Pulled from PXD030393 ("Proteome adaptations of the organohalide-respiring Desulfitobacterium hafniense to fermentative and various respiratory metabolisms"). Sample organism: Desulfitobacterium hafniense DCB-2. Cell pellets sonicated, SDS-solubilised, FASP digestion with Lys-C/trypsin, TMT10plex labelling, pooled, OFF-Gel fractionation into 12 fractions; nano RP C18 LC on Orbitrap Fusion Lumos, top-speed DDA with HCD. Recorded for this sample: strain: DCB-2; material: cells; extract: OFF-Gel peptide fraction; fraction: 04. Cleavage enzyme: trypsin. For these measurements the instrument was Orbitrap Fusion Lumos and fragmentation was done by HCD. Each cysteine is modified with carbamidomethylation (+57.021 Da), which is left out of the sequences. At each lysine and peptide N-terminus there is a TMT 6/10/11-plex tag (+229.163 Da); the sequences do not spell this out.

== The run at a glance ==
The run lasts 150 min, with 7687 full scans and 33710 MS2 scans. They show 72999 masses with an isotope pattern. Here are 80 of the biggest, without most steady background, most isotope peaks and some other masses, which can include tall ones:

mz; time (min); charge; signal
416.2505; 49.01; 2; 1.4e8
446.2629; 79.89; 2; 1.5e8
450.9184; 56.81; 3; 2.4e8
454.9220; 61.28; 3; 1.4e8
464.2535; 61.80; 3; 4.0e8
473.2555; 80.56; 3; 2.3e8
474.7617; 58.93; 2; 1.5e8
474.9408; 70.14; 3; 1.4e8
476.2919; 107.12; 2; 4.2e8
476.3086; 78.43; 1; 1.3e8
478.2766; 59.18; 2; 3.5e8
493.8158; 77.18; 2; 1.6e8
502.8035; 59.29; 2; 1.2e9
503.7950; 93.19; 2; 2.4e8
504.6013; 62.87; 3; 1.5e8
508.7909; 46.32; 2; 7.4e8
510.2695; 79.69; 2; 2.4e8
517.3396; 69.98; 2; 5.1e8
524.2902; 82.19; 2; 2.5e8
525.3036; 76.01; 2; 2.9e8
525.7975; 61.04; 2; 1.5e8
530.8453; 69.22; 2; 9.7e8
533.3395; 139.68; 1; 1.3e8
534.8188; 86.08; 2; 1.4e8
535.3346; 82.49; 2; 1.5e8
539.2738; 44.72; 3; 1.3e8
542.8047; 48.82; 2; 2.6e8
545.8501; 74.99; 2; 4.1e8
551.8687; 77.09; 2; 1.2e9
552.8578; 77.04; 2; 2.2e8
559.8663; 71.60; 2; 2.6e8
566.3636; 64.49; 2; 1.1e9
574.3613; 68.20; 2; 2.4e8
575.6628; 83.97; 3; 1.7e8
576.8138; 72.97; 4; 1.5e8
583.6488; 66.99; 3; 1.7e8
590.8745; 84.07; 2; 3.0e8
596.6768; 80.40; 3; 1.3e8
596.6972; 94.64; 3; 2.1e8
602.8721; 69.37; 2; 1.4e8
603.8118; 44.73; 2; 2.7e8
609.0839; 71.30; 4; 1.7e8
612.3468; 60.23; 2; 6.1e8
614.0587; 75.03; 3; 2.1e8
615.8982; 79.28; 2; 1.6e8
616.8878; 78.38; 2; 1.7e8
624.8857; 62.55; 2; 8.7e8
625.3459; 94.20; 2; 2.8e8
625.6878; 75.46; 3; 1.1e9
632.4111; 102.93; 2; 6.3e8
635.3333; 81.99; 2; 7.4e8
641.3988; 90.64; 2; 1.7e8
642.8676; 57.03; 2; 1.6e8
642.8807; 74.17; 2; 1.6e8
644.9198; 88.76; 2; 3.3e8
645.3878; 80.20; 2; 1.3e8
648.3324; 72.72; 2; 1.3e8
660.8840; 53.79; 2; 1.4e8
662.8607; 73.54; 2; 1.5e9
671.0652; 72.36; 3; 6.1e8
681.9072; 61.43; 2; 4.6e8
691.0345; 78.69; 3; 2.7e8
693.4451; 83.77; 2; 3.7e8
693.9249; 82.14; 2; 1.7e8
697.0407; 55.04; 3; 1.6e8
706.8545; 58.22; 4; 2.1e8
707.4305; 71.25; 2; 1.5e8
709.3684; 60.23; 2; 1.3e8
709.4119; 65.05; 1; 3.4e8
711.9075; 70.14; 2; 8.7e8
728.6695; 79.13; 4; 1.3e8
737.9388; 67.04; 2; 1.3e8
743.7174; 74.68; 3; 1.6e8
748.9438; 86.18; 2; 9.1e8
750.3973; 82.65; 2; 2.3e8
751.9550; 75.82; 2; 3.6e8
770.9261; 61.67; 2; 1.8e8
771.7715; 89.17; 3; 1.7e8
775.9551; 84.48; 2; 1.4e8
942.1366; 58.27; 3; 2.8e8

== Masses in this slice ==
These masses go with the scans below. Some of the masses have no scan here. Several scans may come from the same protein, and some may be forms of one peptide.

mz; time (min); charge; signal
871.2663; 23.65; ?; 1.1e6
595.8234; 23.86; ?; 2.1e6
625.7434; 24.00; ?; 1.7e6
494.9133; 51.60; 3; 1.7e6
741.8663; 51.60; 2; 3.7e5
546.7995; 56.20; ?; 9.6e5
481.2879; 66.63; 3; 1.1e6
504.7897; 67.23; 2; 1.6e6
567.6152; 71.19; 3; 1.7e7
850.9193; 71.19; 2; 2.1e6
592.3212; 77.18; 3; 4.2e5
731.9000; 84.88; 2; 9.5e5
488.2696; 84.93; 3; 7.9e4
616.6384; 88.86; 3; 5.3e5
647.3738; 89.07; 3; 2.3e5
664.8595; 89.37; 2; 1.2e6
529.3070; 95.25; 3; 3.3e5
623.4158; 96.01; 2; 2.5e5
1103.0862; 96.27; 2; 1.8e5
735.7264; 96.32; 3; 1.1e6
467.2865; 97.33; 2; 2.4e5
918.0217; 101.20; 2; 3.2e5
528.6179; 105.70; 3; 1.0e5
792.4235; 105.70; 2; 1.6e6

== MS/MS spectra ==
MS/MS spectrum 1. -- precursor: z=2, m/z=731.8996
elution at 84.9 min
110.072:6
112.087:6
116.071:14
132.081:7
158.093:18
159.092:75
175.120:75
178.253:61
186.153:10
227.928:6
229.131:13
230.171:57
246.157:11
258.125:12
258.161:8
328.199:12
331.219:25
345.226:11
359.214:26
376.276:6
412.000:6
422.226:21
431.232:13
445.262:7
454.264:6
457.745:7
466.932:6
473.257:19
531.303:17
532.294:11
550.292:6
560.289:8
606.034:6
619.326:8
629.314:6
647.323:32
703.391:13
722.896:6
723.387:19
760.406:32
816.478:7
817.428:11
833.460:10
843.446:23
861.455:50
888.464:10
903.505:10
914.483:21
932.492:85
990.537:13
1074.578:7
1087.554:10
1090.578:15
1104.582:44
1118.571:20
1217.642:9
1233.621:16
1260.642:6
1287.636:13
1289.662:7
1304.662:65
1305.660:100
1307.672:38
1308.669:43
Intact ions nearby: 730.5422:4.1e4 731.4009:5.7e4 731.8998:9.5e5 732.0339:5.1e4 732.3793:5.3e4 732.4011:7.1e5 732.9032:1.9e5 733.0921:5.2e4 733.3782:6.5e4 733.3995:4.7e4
Peak annotations: b7 = 932.49 | imm(W) = 159.09 | y1 = 175.12 | intact tag = 230.17 | b6 = 861.46 | y10 = 1104.58 | b5 = 760.41 | b4 = 647.32 | b1 = 359.21 | a1 = 331.22 | b6-H2O = 843.45 | b7-H2O = 914.48 | b8 = 1118.57 | b2 = 473.26 | parent-NH3(2+) = 723.39 | y1-NH3 = 158.09 | y4 = 531.30 | a8 = 1090.58 | y2-NH3 = 229.13 | y9 = 990.54 | y6 = 703.39 | int. AW = 258.13 | y3-NH3 = 328.20 | y3 = 345.23 | a3 = 532.29 | y2 = 246.16 | y8 = 903.51 | a6 = 833.46 | y10-NH3 = 1087.55 | b9 = 1217.64 | a4 = 619.33 | b3 = 560.29 | y7 = 816.48 | a2 = 445.26 | imm(R-NH3) = 112.09 | parent-H2O(2+) = 722.90 | b4-H2O = 629.31
Best candidate: ENSSLTAWVAR, probability 99%
Protein: isochorismate synthase (Dhaf_0469, B8FTY7)

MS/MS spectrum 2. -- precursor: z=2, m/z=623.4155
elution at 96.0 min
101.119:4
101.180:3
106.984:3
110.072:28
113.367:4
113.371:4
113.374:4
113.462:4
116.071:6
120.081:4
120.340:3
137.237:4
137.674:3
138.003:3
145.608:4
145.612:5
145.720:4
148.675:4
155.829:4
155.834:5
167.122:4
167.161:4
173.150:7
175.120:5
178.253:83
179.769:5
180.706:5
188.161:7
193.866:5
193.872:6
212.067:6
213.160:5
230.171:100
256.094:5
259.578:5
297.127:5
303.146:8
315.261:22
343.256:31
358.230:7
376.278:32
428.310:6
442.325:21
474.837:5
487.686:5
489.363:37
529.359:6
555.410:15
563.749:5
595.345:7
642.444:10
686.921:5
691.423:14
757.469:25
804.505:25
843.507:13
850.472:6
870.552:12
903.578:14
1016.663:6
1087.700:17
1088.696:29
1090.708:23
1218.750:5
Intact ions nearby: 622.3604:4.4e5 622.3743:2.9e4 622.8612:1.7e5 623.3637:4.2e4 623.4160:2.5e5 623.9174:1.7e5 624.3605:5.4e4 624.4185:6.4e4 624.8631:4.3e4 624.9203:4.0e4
Peak annotations: intact tag = 230.17 | y2 = 489.36 | y1 = 376.28 | b1 = 343.26 | b5 = 757.47 | y5 = 804.51 | a1 = 315.26 | b2 = 442.33 | b3 = 555.41 | y6 = 903.58 | y4 = 691.42 | b6 = 870.55 | b4 = 642.44
Best candidate: IVLSDLK, probability 99%
Protein: Uncharacterized protein (Dhaf_3807, B8FRR3)

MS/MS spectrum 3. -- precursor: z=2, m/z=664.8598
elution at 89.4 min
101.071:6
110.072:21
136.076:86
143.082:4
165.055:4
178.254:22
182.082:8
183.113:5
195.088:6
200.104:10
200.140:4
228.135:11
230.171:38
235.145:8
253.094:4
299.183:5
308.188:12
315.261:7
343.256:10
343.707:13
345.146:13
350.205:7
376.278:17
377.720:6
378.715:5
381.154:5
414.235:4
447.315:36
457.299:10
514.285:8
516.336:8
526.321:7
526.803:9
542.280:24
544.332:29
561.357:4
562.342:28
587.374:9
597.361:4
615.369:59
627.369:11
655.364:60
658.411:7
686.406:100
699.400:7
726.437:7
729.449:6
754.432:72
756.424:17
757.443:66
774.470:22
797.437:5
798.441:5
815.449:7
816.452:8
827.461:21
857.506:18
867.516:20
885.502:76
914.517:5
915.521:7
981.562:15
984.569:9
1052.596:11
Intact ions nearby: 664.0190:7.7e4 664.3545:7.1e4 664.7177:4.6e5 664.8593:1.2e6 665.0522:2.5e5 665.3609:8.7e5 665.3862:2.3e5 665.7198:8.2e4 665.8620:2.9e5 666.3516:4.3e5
Peak annotations: b5 = 686.41 | imm(Y) = 136.08 | b7 = 885.50 | b6 = 757.44 | b4 = 615.37 | intact tag = 230.17 | b3 = 544.33 | a7 = 857.51 | y2 = 345.15 | int. QV = 228.14 | b1 = 343.26 | b2 = 457.30 | int. AQ = 200.10 | b8 = 984.57 | a4 = 587.37 | y1 = 182.08 | a3 = 516.34 | b3-H2O = 526.32 | a5 = 658.41 | a1 = 315.26 | imm(Q) = 101.07 | a6 = 729.45 | int. AA = 143.08 | b4-H2O = 597.36 | int. QV-CO = 200.14
Best candidate: LNSAAAQVYY, probability 99%
Protein: tryptophan synthase (Dhaf_0861, B8FX38)

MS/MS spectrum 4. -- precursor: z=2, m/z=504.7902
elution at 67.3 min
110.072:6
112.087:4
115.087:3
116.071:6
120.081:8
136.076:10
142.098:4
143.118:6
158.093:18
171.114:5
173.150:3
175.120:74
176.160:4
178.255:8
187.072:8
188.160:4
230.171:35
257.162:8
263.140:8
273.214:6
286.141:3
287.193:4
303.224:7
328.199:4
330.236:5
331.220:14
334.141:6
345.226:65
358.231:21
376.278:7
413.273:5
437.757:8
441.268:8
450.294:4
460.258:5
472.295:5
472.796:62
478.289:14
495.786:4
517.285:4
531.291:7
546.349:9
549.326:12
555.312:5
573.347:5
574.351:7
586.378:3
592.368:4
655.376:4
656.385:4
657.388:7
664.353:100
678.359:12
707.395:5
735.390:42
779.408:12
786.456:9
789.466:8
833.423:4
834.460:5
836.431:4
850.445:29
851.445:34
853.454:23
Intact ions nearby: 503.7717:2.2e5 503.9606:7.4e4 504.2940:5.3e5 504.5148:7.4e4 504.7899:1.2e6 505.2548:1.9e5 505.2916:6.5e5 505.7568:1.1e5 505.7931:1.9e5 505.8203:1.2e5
Peak annotations: b4 = 664.35 | y1 = 175.12 | y3 = 345.23 | b5 = 735.39 | intact tag = 230.17 | y1-NH3 = 158.09 | b1 = 331.22 | b2 = 478.29 | b3 = 549.33 | y6 = 678.36 | y2-NH3 = 257.16 | imm(F) = 120.08 | int. AD = 187.07 | a1 = 303.22 | y5 = 531.29 | int. FAD = 334.14 | int. AV-CO = 143.12 | y4 = 460.26 | a5 = 707.40 | b6 = 834.46 | int. AV = 171.11 | y3-NH3 = 328.20 | a2 = 450.29 | imm(R-NH3) = 112.09 | parent-H2O(2+) = 495.79 | int. DAV = 286.14
Best candidate: TFADAVR, probability 99%
Protein: Formamidopyrimidine-DNA glycosylase (mutM, B8FU83)

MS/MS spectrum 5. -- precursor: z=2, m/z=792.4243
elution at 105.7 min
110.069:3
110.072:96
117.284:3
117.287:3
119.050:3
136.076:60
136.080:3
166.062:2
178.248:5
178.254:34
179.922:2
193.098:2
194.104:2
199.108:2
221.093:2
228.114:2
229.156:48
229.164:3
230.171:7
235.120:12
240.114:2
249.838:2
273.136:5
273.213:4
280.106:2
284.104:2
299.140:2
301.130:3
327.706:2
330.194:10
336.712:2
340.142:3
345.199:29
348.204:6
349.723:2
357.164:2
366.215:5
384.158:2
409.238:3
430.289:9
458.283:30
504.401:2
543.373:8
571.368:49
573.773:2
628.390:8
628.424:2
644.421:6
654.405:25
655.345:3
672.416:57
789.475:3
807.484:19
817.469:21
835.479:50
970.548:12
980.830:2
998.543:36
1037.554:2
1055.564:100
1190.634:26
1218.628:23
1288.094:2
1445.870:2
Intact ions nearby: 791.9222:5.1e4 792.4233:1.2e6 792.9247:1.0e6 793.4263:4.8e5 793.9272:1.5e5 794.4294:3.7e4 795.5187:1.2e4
Peak annotations: b7 = 1055.56 | imm(H) = 110.07 | imm(Y) = 136.08 | b4 = 672.42 | b5 = 835.48 | b3 = 571.37 | y2 = 229.16 | b6 = 998.54 | b2 = 458.28 | b1 = 345.20 | a8 = 1190.63 | b4-H2O = 654.41 | b8 = 1218.63 | b5-H2O = 817.47 | a5 = 807.48 | a6 = 970.55 | int. HP = 235.12 | a2 = 430.29 | a3 = 543.37 | intact tag = 230.17 | a4 = 644.42 | y3-H2O = 348.20 | int. YH-CO = 273.14 | y3 = 366.22 | int. YH = 301.13 | b7-H2O = 1037.55 | int. YYG = 384.16 | int. YG = 221.09 | int. YG-CO = 193.10
Best candidate: DLLTYYGYHPL, probability 99%
Protein: Ferredoxin (Dhaf_2795, B8FXA0)

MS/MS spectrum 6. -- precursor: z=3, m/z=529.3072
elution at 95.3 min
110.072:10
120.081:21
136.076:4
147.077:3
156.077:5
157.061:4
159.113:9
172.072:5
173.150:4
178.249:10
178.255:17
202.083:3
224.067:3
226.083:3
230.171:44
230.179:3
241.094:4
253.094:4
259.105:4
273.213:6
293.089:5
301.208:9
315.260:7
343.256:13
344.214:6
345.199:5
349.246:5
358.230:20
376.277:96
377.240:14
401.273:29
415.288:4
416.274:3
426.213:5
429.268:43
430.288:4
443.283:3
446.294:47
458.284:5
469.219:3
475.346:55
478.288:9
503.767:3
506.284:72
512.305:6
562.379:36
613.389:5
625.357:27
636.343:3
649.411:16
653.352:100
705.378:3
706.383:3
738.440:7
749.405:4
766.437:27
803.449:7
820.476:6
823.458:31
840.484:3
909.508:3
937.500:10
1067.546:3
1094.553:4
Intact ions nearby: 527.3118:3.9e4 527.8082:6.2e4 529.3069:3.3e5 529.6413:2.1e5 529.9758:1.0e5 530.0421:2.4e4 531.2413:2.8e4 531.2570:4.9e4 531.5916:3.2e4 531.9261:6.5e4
Peak annotations: b3 = 653.35 | y1 = 376.28 | b2 = 506.28 | y2 = 475.35 | intact tag = 230.17 | y3 = 562.38 | b5 = 823.46 | a3 = 625.36 | b4 = 766.44 | imm(F) = 120.08 | y4 = 649.41 | b1 = 377.24 | b6 = 937.50 | a2 = 478.29 | y6-NH3 = 803.45 | a4 = 738.44 | y6 = 820.48 | int. GN = 172.07 | y7-H2O(2+) = 458.28 | a1 = 349.25 | int. GNS-H2O = 241.09 | int. GNS = 259.11 | a6 = 909.51 | int. NS = 202.08
Best candidate: FEFIGNSSVK, probability 99%
Protein: Ferredoxin (Dhaf_2795, B8FXA0)

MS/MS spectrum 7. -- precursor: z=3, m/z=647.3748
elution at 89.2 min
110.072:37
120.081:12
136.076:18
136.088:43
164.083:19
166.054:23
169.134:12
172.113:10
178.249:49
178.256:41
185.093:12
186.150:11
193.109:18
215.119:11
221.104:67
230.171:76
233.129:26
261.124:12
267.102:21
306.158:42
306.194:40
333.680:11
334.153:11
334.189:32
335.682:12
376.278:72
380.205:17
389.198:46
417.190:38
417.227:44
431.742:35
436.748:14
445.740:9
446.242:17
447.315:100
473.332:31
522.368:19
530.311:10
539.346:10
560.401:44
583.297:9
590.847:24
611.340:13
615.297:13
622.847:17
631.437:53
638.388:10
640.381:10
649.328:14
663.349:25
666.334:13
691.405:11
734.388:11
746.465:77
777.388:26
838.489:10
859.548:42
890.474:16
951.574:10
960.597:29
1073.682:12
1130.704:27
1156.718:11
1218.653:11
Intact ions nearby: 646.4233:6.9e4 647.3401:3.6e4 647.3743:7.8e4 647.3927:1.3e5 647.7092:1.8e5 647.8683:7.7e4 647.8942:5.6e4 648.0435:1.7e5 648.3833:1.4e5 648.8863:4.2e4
Peak annotations: y2 = 447.32 | intact tag = 230.17 | y1 = 376.28 | b4(2+) = 389.20 | y3 = 560.40 | imm(H) = 110.07 | b4 = 777.39 | imm(Y) = 136.08 | b5 = 890.47 | b3 = 649.33 | y5 = 838.49 | y6 = 951.57 | b5(2+) = 445.74
Best candidate: HEH(+15.99)QIVLDYIAK, probability 35%; or H(+15.99)EHQIVLDYIAK, probability 35%; or other, probability 30%
Positional isomers that this scan does not fully resolve.
Protein: isochorismate synthase (Dhaf_0469, B8FTY7), if the peptide is right

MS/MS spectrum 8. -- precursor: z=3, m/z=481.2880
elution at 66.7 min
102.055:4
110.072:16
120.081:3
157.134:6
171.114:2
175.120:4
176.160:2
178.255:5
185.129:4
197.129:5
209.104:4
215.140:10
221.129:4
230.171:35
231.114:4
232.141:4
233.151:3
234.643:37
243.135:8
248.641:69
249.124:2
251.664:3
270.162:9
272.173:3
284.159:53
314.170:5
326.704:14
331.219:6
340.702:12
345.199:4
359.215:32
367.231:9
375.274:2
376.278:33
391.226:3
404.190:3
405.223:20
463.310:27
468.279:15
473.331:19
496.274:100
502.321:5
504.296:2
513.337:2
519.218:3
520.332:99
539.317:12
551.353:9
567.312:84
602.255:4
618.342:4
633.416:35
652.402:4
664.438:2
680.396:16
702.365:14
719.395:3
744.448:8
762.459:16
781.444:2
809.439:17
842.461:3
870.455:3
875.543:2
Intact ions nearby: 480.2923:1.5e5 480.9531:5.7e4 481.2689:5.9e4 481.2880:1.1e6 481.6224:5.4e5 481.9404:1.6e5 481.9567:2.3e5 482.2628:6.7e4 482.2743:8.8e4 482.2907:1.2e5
Peak annotations: b2 = 496.27 | y3 = 520.33 | b3 = 567.31 | b2(2+) = 248.64 | b3(2+) = 284.16 | y4 = 633.42 | intact tag = 230.17 | y1 = 376.28 | b1 = 359.22 | y2 = 463.31 | b5(2+) = 405.22 | b5 = 809.44 | y5 = 762.46 | b4 = 680.40 | imm(H) = 110.07 | a2 = 468.28 | b4(2+) = 340.70 | a3 = 539.32 | int. LE-CO = 215.14 | y5-H2O = 744.45 | int. LE = 243.14 | int. AL-CO = 157.13 | a1 = 331.22 | int. ALE = 314.17 | y3-H2O = 502.32 | imm(E) = 102.06 | int. HA = 209.10 | int. AL = 185.13 | a4 = 652.40 | y3-H2O(2+) = 251.66 | int. LG = 171.11 | a5 = 781.44 | y6 = 875.54
Best candidate: EHALELGSK, probability 99%
Protein: 2-isopropylmalate synthase (leuA, Q24PE3)

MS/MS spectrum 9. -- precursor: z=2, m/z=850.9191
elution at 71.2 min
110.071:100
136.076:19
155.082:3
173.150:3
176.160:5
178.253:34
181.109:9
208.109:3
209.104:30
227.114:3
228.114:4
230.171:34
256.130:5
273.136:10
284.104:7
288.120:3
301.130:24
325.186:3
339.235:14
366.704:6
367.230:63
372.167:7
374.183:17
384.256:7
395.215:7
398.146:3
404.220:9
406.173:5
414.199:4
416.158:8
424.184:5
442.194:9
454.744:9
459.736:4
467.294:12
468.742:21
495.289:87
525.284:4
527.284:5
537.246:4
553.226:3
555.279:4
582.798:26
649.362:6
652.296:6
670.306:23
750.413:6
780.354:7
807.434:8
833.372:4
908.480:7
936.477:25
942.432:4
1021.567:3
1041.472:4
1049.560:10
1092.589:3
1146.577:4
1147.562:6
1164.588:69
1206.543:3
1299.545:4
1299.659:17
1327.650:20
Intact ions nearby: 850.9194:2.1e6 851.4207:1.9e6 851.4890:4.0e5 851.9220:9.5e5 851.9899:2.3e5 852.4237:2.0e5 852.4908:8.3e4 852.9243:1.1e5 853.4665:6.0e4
Peak annotations: imm(H) = 110.07 | b2 = 495.29 | b9 = 1164.59 | b1 = 367.23 | intact tag = 230.17 | int. HA = 209.10 | b9(2+) = 582.80 | b7 = 936.48 | int. YH = 301.13 | b7(2+) = 468.74 | b10 = 1327.65 | imm(Y) = 136.08 | a10 = 1299.66 | y3 = 374.18 | a1 = 339.24 | a2 = 467.29 | int. YH-CO = 273.14 | b8 = 1049.56 | int. HA-CO = 181.11 | int. PGTGE = 442.19 | b6(2+) = 404.22 | int. DYH = 416.16 | b6 = 807.43 | int. YHA = 372.17 | a7 = 908.48 | b6-H2O(2+) = 395.22 | b5 = 750.41 | b9-NH3 = 1147.56 | b4 = 649.36 | int. PGT = 256.13 | b7-H2O(2+) = 459.74 | b8(2+) = 525.28 | b9-H2O = 1146.58 | y4 = 537.25 | int. PGTGEI = 555.28 | int. TGE = 288.12 | a8 = 1021.57 | y11 = 1206.54 | int. PG = 155.08
Best candidate: HQPGTGEIDYHAF, probability 99%
Protein: Hydroxypyruvate isomerase (Dhaf_1174, B8G117)

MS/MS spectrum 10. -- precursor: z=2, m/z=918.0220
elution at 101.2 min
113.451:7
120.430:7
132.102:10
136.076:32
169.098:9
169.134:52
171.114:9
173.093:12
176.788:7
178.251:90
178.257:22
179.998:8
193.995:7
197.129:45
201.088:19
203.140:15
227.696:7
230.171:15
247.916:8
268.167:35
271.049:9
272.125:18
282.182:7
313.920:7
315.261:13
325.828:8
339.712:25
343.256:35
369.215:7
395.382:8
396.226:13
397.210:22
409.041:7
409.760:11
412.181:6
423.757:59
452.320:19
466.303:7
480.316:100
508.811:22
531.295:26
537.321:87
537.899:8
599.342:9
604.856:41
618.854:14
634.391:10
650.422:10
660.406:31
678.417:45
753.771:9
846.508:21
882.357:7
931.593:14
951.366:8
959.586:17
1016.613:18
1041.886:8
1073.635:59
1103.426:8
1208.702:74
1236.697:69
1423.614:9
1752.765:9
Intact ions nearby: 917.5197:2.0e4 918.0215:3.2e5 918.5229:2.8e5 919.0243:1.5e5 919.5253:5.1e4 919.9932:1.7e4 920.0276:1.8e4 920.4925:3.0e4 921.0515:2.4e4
Peak annotations: b2 = 480.32 | b9(2+) = 537.32 | a10 = 1208.70 | b10 = 1236.70 | b9 = 1073.64 | int. PV-CO = 169.13 | b4 = 678.42 | int. PV = 197.13 | int. PVA = 268.17 | b1 = 343.26 | imm(Y) = 136.08 | b4-H2O = 660.41 | int. PVAE = 397.21 | b8(2+) = 508.81 | b6 = 846.51 | int. AE = 201.09 | a2 = 452.32 | int. AEA = 272.13 | b8 = 1016.61 | b7 = 959.59 | y2 = 203.14 | intact tag = 230.17 | a7 = 931.59 | b10(2+) = 618.85 | a1 = 315.26 | int. PALGG = 396.23 | int. AE-CO = 173.09 | y1 = 132.10 | a4 = 650.42 | y6 = 599.34 | int. PA = 169.10 | int. LG = 171.11 | int. PAL = 282.18
Best candidate: LHPTPALGGYPVAEAL, probability 99%
Protein: isochorismate synthase (Dhaf_0469, B8FTY7)

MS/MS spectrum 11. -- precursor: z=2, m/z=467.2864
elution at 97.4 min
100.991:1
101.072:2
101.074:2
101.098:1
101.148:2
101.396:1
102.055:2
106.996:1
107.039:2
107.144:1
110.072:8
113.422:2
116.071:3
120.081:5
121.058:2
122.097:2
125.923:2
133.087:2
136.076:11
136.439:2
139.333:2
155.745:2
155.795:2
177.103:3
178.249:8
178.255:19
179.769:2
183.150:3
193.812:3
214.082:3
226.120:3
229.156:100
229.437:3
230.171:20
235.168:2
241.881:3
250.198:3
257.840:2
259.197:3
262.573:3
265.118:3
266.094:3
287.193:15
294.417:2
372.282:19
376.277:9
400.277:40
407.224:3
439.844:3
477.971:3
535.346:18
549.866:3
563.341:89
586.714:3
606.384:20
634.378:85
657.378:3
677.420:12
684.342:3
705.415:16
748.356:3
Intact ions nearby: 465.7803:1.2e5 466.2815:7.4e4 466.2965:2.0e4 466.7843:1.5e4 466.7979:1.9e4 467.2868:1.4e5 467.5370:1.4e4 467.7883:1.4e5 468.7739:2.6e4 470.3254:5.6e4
Peak annotations: y2 = 229.16 | b3 = 563.34 | b4 = 634.38 | b2 = 400.28 | a4 = 606.38 | intact tag = 230.17 | a2 = 372.28 | a3 = 535.35 | b5 = 705.42 | b1 = 287.19 | a5 = 677.42 | imm(Y) = 136.08 | a1 = 259.20
Best candidate: GLYAAPL, probability 80%; or other, probability 20%
Protein: isochorismate synthase (Dhaf_0469, B8FTY7), if the peptide is right

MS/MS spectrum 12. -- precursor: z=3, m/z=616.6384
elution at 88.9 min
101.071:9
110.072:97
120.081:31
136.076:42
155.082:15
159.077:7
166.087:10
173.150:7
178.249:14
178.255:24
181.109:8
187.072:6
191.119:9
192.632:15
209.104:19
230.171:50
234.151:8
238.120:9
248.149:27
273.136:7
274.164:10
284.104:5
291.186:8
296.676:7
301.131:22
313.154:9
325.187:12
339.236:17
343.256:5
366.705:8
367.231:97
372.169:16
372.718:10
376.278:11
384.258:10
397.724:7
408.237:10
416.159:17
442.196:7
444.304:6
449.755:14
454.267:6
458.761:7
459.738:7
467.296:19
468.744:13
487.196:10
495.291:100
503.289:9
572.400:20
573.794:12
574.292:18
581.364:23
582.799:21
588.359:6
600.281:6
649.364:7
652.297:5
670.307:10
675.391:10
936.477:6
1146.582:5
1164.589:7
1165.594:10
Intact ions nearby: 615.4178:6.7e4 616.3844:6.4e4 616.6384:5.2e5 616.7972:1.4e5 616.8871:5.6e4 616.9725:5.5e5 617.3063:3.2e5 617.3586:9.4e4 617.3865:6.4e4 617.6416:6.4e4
Against scan 9, this peptide measures about 147.07 Da heavier. Shared peaks include that scan's b1, b2, b4, b7, b7(2+), b9 and b9(2+).
Peak annotations: b2 = 495.29 | b1 = 367.23 | imm(H) = 110.07 | intact tag = 230.17 | imm(Y) = 136.08 | imm(F) = 120.08 | b2(2+) = 248.15 | int. YH = 301.13 | b9(2+) = 582.80 | a2 = 467.30 | int. HA = 209.10 | b9-NH3(2+) = 574.29 | int. DYH = 416.16 | a1 = 339.24 | int. YHA = 372.17 | int. PG = 155.08 | b7(2+) = 468.74 | b4(2+) = 325.19 | b9-H2O(2+) = 573.79 | int. DYHA = 487.20 | b9 M+1 = 1165.59 | y1 = 166.09 | imm(Q) = 101.07 | y2 = 313.15 | b5-H2O(2+) = 366.71 | int. HA-CO = 181.11 | int. GT = 159.08 | int. YH-CO = 273.14 | b9 = 1164.59 | b7-H2O(2+) = 459.74 | b3(2+) = 296.68 | b4 = 649.36 | int. PGTGE = 442.20 | b7 = 936.48 | int. GE = 187.07 | y10(2+) = 600.28 | b9-H2O = 1146.58
Best candidate: HQPGTGEIDYHAFF, probability 99%
Protein: Hydroxypyruvate isomerase (Dhaf_1174, B8G117)

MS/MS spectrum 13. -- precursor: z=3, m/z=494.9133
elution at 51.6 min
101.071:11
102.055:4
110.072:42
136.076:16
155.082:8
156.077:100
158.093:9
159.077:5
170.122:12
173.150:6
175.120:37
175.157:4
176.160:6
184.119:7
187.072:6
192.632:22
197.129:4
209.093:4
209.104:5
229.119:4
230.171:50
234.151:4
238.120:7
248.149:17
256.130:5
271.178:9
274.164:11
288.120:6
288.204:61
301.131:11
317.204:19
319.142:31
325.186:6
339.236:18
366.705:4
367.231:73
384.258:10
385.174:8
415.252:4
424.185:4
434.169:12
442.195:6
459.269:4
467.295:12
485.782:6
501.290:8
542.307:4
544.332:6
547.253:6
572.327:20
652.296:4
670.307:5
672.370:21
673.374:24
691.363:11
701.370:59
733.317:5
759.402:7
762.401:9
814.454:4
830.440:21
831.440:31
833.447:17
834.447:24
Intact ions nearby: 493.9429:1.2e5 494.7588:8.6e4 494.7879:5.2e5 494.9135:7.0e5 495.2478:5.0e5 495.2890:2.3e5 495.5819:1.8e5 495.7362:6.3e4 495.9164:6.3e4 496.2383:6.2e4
Against scan 9, the neutral mass is about 218.11 Da lighter. Shared peaks include scan 9's b1. Shifted by that mass: scan 9's y3 to 156.08 (y1 here), y4 to 319.14 (y2 here).
Peak annotations: y1 = 156.08 | b1 = 367.23 | intact tag = 230.17 | imm(H) = 110.07 | y2 = 319.14 | a1 = 339.24 | b2(2+) = 248.15 | imm(Y) = 136.08 | a2 = 467.30 | y3 = 434.17 | y2-H2O = 301.13 | imm(Q) = 101.07 | b1(2+) = 184.12 | int. PGT-H2O = 238.12 | b4(2+) = 325.19 | int. PGTGE = 442.20 | int. TGE = 288.12 | y4 = 547.25 | int. PGT = 256.13 | y6 = 733.32 | imm(E) = 102.06 | b5-H2O(2+) = 366.71
Best candidate: HQPGTGEIDYH, probability 99%
Protein: Hydroxypyruvate isomerase (Dhaf_1174, B8G117)

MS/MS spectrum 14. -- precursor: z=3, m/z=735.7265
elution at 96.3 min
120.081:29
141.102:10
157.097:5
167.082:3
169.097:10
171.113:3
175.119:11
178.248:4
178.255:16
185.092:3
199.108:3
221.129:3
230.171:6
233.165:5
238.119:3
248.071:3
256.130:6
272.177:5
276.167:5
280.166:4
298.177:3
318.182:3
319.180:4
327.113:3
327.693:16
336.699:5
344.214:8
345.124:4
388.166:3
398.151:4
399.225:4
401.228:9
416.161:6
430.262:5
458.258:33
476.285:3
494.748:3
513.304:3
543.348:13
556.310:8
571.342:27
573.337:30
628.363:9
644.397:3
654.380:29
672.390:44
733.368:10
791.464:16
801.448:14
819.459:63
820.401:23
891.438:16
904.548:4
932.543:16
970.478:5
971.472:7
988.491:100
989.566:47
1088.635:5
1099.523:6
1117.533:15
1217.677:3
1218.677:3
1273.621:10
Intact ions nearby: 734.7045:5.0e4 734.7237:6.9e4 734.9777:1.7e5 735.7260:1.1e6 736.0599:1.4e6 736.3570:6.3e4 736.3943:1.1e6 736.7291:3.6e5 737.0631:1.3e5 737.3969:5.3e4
Peak annotations: y9 = 988.49 | b5 = 819.46 | b7 = 989.57 | b4 = 672.39 | b2 = 458.26 | y5 = 573.34 | imm(F) = 120.08 | b4-H2O = 654.38 | b3 = 571.34 | y7 = 820.40 | y8 = 891.44 | a5 = 791.46 | b6 = 932.54 | y10 = 1117.53 | b5-H2O = 801.45 | a3 = 543.35 | y1 = 175.12 | int. PA-CO = 141.10 | y12 = 1273.62 | int. PA = 169.10 | y6 = 733.37 | y5-NH3 = 556.31 | b1 = 344.21 | y9-NH3 = 971.47 | y10-H2O = 1099.52 | int. PAS = 256.13 | int. PASC = 416.16 | intact tag = 230.17 | y9-H2O = 970.48 | int. GV = 157.10 | b8 = 1088.64 | a2 = 430.26 | y2 = 276.17 | int. IGVE = 399.23 | int. PSL-H2O = 280.17 | a6 = 904.55 | int. SCP = 345.12 | y9(2+) = 494.75 | b9 M+1 = 1218.68 | int. PAS-H2O = 238.12 | b9 = 1217.68 | int. SC = 248.07 | int. PSL = 298.18 | int. SCP-H2O = 327.11 | a4 = 644.40 | int. PS-H2O = 167.08 | int. PS = 185.09 | y4 = 476.29 | int. IG = 171.11 | int. FIG = 318.18
Best candidate: NNITFIGVEPASCPSLTR, probability 99%
Protein: tryptophan synthase (Dhaf_0861, B8FX38)

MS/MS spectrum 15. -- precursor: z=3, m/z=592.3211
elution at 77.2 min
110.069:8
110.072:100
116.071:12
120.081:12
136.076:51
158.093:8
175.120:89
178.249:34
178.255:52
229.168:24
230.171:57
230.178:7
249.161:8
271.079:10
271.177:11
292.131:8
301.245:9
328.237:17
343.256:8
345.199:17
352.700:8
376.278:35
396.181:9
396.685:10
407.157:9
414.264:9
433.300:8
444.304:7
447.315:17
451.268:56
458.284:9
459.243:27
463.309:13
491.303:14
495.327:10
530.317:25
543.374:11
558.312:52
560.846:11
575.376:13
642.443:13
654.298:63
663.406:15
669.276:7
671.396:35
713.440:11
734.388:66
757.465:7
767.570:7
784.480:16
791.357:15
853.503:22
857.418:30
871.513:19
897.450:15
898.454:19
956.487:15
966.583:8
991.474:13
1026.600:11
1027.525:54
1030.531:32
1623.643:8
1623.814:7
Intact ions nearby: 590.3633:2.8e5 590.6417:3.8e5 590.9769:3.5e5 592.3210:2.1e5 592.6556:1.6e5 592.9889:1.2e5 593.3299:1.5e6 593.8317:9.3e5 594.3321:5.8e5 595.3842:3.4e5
Peak annotations: imm(H) = 110.07 | y1 = 175.12 | y5 = 654.30 | intact tag = 230.17 | int. LSLH = 451.27 | b3 = 558.31 | b4 = 671.40 | b2 = 459.24 | a3 = 530.32 | b6-H2O = 853.50 | b6 = 871.51 | b1 = 345.20 | b5 = 784.48 | y6 = 791.36 | y8 = 991.47 | y6(2+) = 396.18 | y1-NH3 = 158.09 | b7-H2O = 966.58
Best candidate: DNVILSLHPH(+15.99)NDR, probability 40%; or DNVILSLHP(+15.99)HNDR, probability 35%; or other, probability 25%
Positional isomers that this scan does not fully resolve.
Protein: 2-isopropylmalate synthase (leuA, Q24PE3), if the peptide is right

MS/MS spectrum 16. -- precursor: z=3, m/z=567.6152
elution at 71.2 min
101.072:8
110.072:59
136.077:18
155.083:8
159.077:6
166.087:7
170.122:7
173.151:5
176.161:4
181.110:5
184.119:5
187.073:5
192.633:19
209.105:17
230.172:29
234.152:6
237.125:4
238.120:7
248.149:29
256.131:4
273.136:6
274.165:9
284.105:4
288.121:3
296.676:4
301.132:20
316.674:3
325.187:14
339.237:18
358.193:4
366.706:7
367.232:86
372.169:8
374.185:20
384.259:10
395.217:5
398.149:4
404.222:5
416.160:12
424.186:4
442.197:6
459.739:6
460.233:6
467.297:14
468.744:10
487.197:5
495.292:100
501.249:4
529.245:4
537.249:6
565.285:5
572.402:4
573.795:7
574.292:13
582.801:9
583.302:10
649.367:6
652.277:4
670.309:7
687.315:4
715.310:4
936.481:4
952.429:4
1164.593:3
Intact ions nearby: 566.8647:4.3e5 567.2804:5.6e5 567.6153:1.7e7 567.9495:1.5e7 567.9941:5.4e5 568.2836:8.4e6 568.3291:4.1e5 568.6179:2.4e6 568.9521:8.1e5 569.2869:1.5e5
The same neutral mass as scan 9, in a different charge state and at about the same time. The peaks in common include scan 9's b4, b6(2+), b7, b7(2+), b9, b9(2+), y3 and y4.
Peak annotations: b2 = 495.29 | b1 = 367.23 | imm(H) = 110.07 | b2(2+) = 248.15 | intact tag = 230.17 | y3 = 374.19 | int. YH = 301.13 | imm(Y) = 136.08 | a1 = 339.24 | int. HA = 209.11 | a2 = 467.30 | b4(2+) = 325.19 | b9-NH3(2+) = 574.29 | int. DYH = 416.16 | b9(2+) M+1 = 583.30 | b7(2+) = 468.74 | b9(2+) = 582.80 | int. PG = 155.08 | int. YHA = 372.17 | imm(Q) = 101.07 | b9-H2O(2+) = 573.80 | b5-H2O(2+) = 366.71 | y1 = 166.09 | int. PGT-H2O = 238.12 | int. YH-CO = 273.14 | b7-NH3(2+) = 460.23 | y4 = 537.25 | int. PGTGE = 442.20 | b7-H2O(2+) = 459.74 | b4 = 649.37 | int. GT = 159.08 | int. DYHA = 487.20 | b1(2+) = 184.12 | b6-H2O(2+) = 395.22 | int. HA-CO = 181.11 | b6(2+) = 404.22 | int. GE = 187.07 | int. PGT = 256.13 | y5 = 652.28 | b7 = 936.48 | b3(2+) = 296.68 | y2 = 237.13 | int. IDYH = 529.25 | b9 = 1164.59 | int. TGE = 288.12 | b4-NH3(2+) = 316.67
Best candidate: HQPGTGEIDYHAF, probability 99%
Protein: Hydroxypyruvate isomerase (Dhaf_1174, B8G117)

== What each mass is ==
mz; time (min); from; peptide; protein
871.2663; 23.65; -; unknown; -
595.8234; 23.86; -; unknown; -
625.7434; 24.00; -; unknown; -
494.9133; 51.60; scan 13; HQPGTGEIDYH; Hydroxypyruvate isomerase (B8G117)
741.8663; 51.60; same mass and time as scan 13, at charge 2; HQPGTGEIDYH; Hydroxypyruvate isomerase (B8G117)
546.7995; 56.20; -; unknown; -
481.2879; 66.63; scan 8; EHALELGSK; leuA
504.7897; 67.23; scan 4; TFADAVR; mutM
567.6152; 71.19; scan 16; HQPGTGEIDYHAF; Hydroxypyruvate isomerase (B8G117)
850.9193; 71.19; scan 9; HQPGTGEIDYHAF; Hydroxypyruvate isomerase (B8G117)
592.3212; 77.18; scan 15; DNVILSLHPH(+15.99)NDR (only a guess); leuA, if the peptide is right
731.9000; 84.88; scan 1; ENSSLTAWVAR; isochorismate synthase (B8FTY7)
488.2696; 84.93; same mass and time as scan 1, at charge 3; ENSSLTAWVAR; isochorismate synthase (B8FTY7)
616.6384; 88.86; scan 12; HQPGTGEIDYHAFF; Hydroxypyruvate isomerase (B8G117)
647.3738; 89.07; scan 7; HEH(+15.99)QIVLDYIAK (only a guess); isochorismate synthase (B8FTY7), if the peptide is right
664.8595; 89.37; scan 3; LNSAAAQVYY; tryptophan synthase (B8FX38)
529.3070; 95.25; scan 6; FEFIGNSSVK; Ferredoxin (B8FXA0)
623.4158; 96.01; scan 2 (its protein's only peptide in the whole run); IVLSDLK; Uncharacterized protein (B8FRR3) (rests on one peptide)
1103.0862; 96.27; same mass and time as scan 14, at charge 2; NNITFIGVEPASCPSLTR; tryptophan synthase (B8FX38)
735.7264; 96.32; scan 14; NNITFIGVEPASCPSLTR; tryptophan synthase (B8FX38)
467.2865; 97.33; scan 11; GLYAAPL (uncertain); isochorismate synthase (B8FTY7), if the peptide is right
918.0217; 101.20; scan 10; LHPTPALGGYPVAEAL; isochorismate synthase (B8FTY7)
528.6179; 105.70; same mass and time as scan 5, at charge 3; DLLTYYGYHPL; Ferredoxin (B8FXA0)
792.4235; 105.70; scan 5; DLLTYYGYHPL; Ferredoxin (B8FXA0)

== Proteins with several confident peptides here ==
- Scans 1 and 10: 2 peptides of isochorismate synthase (Dhaf_0469, B8FTY7). These scans cover residues 285-311 of its 386 residues. Scans 7 and 11 may belong here too.
- Scans 3 and 14: 2 peptides of tryptophan synthase (Dhaf_0861, B8FX38). These scans cover residues 116-125 and 288-305 of its 455 residues.
- Scans 5 and 6: 2 peptides of Ferredoxin (Dhaf_2795, B8FXA0). These scans cover residues 116-126 and 571-580 of its 638 residues.
- Scans 9, 12, 13 and 16: 3 peptides of Hydroxypyruvate isomerase (Dhaf_1174, B8G117). These scans cover residues 216-229 of its 262 residues.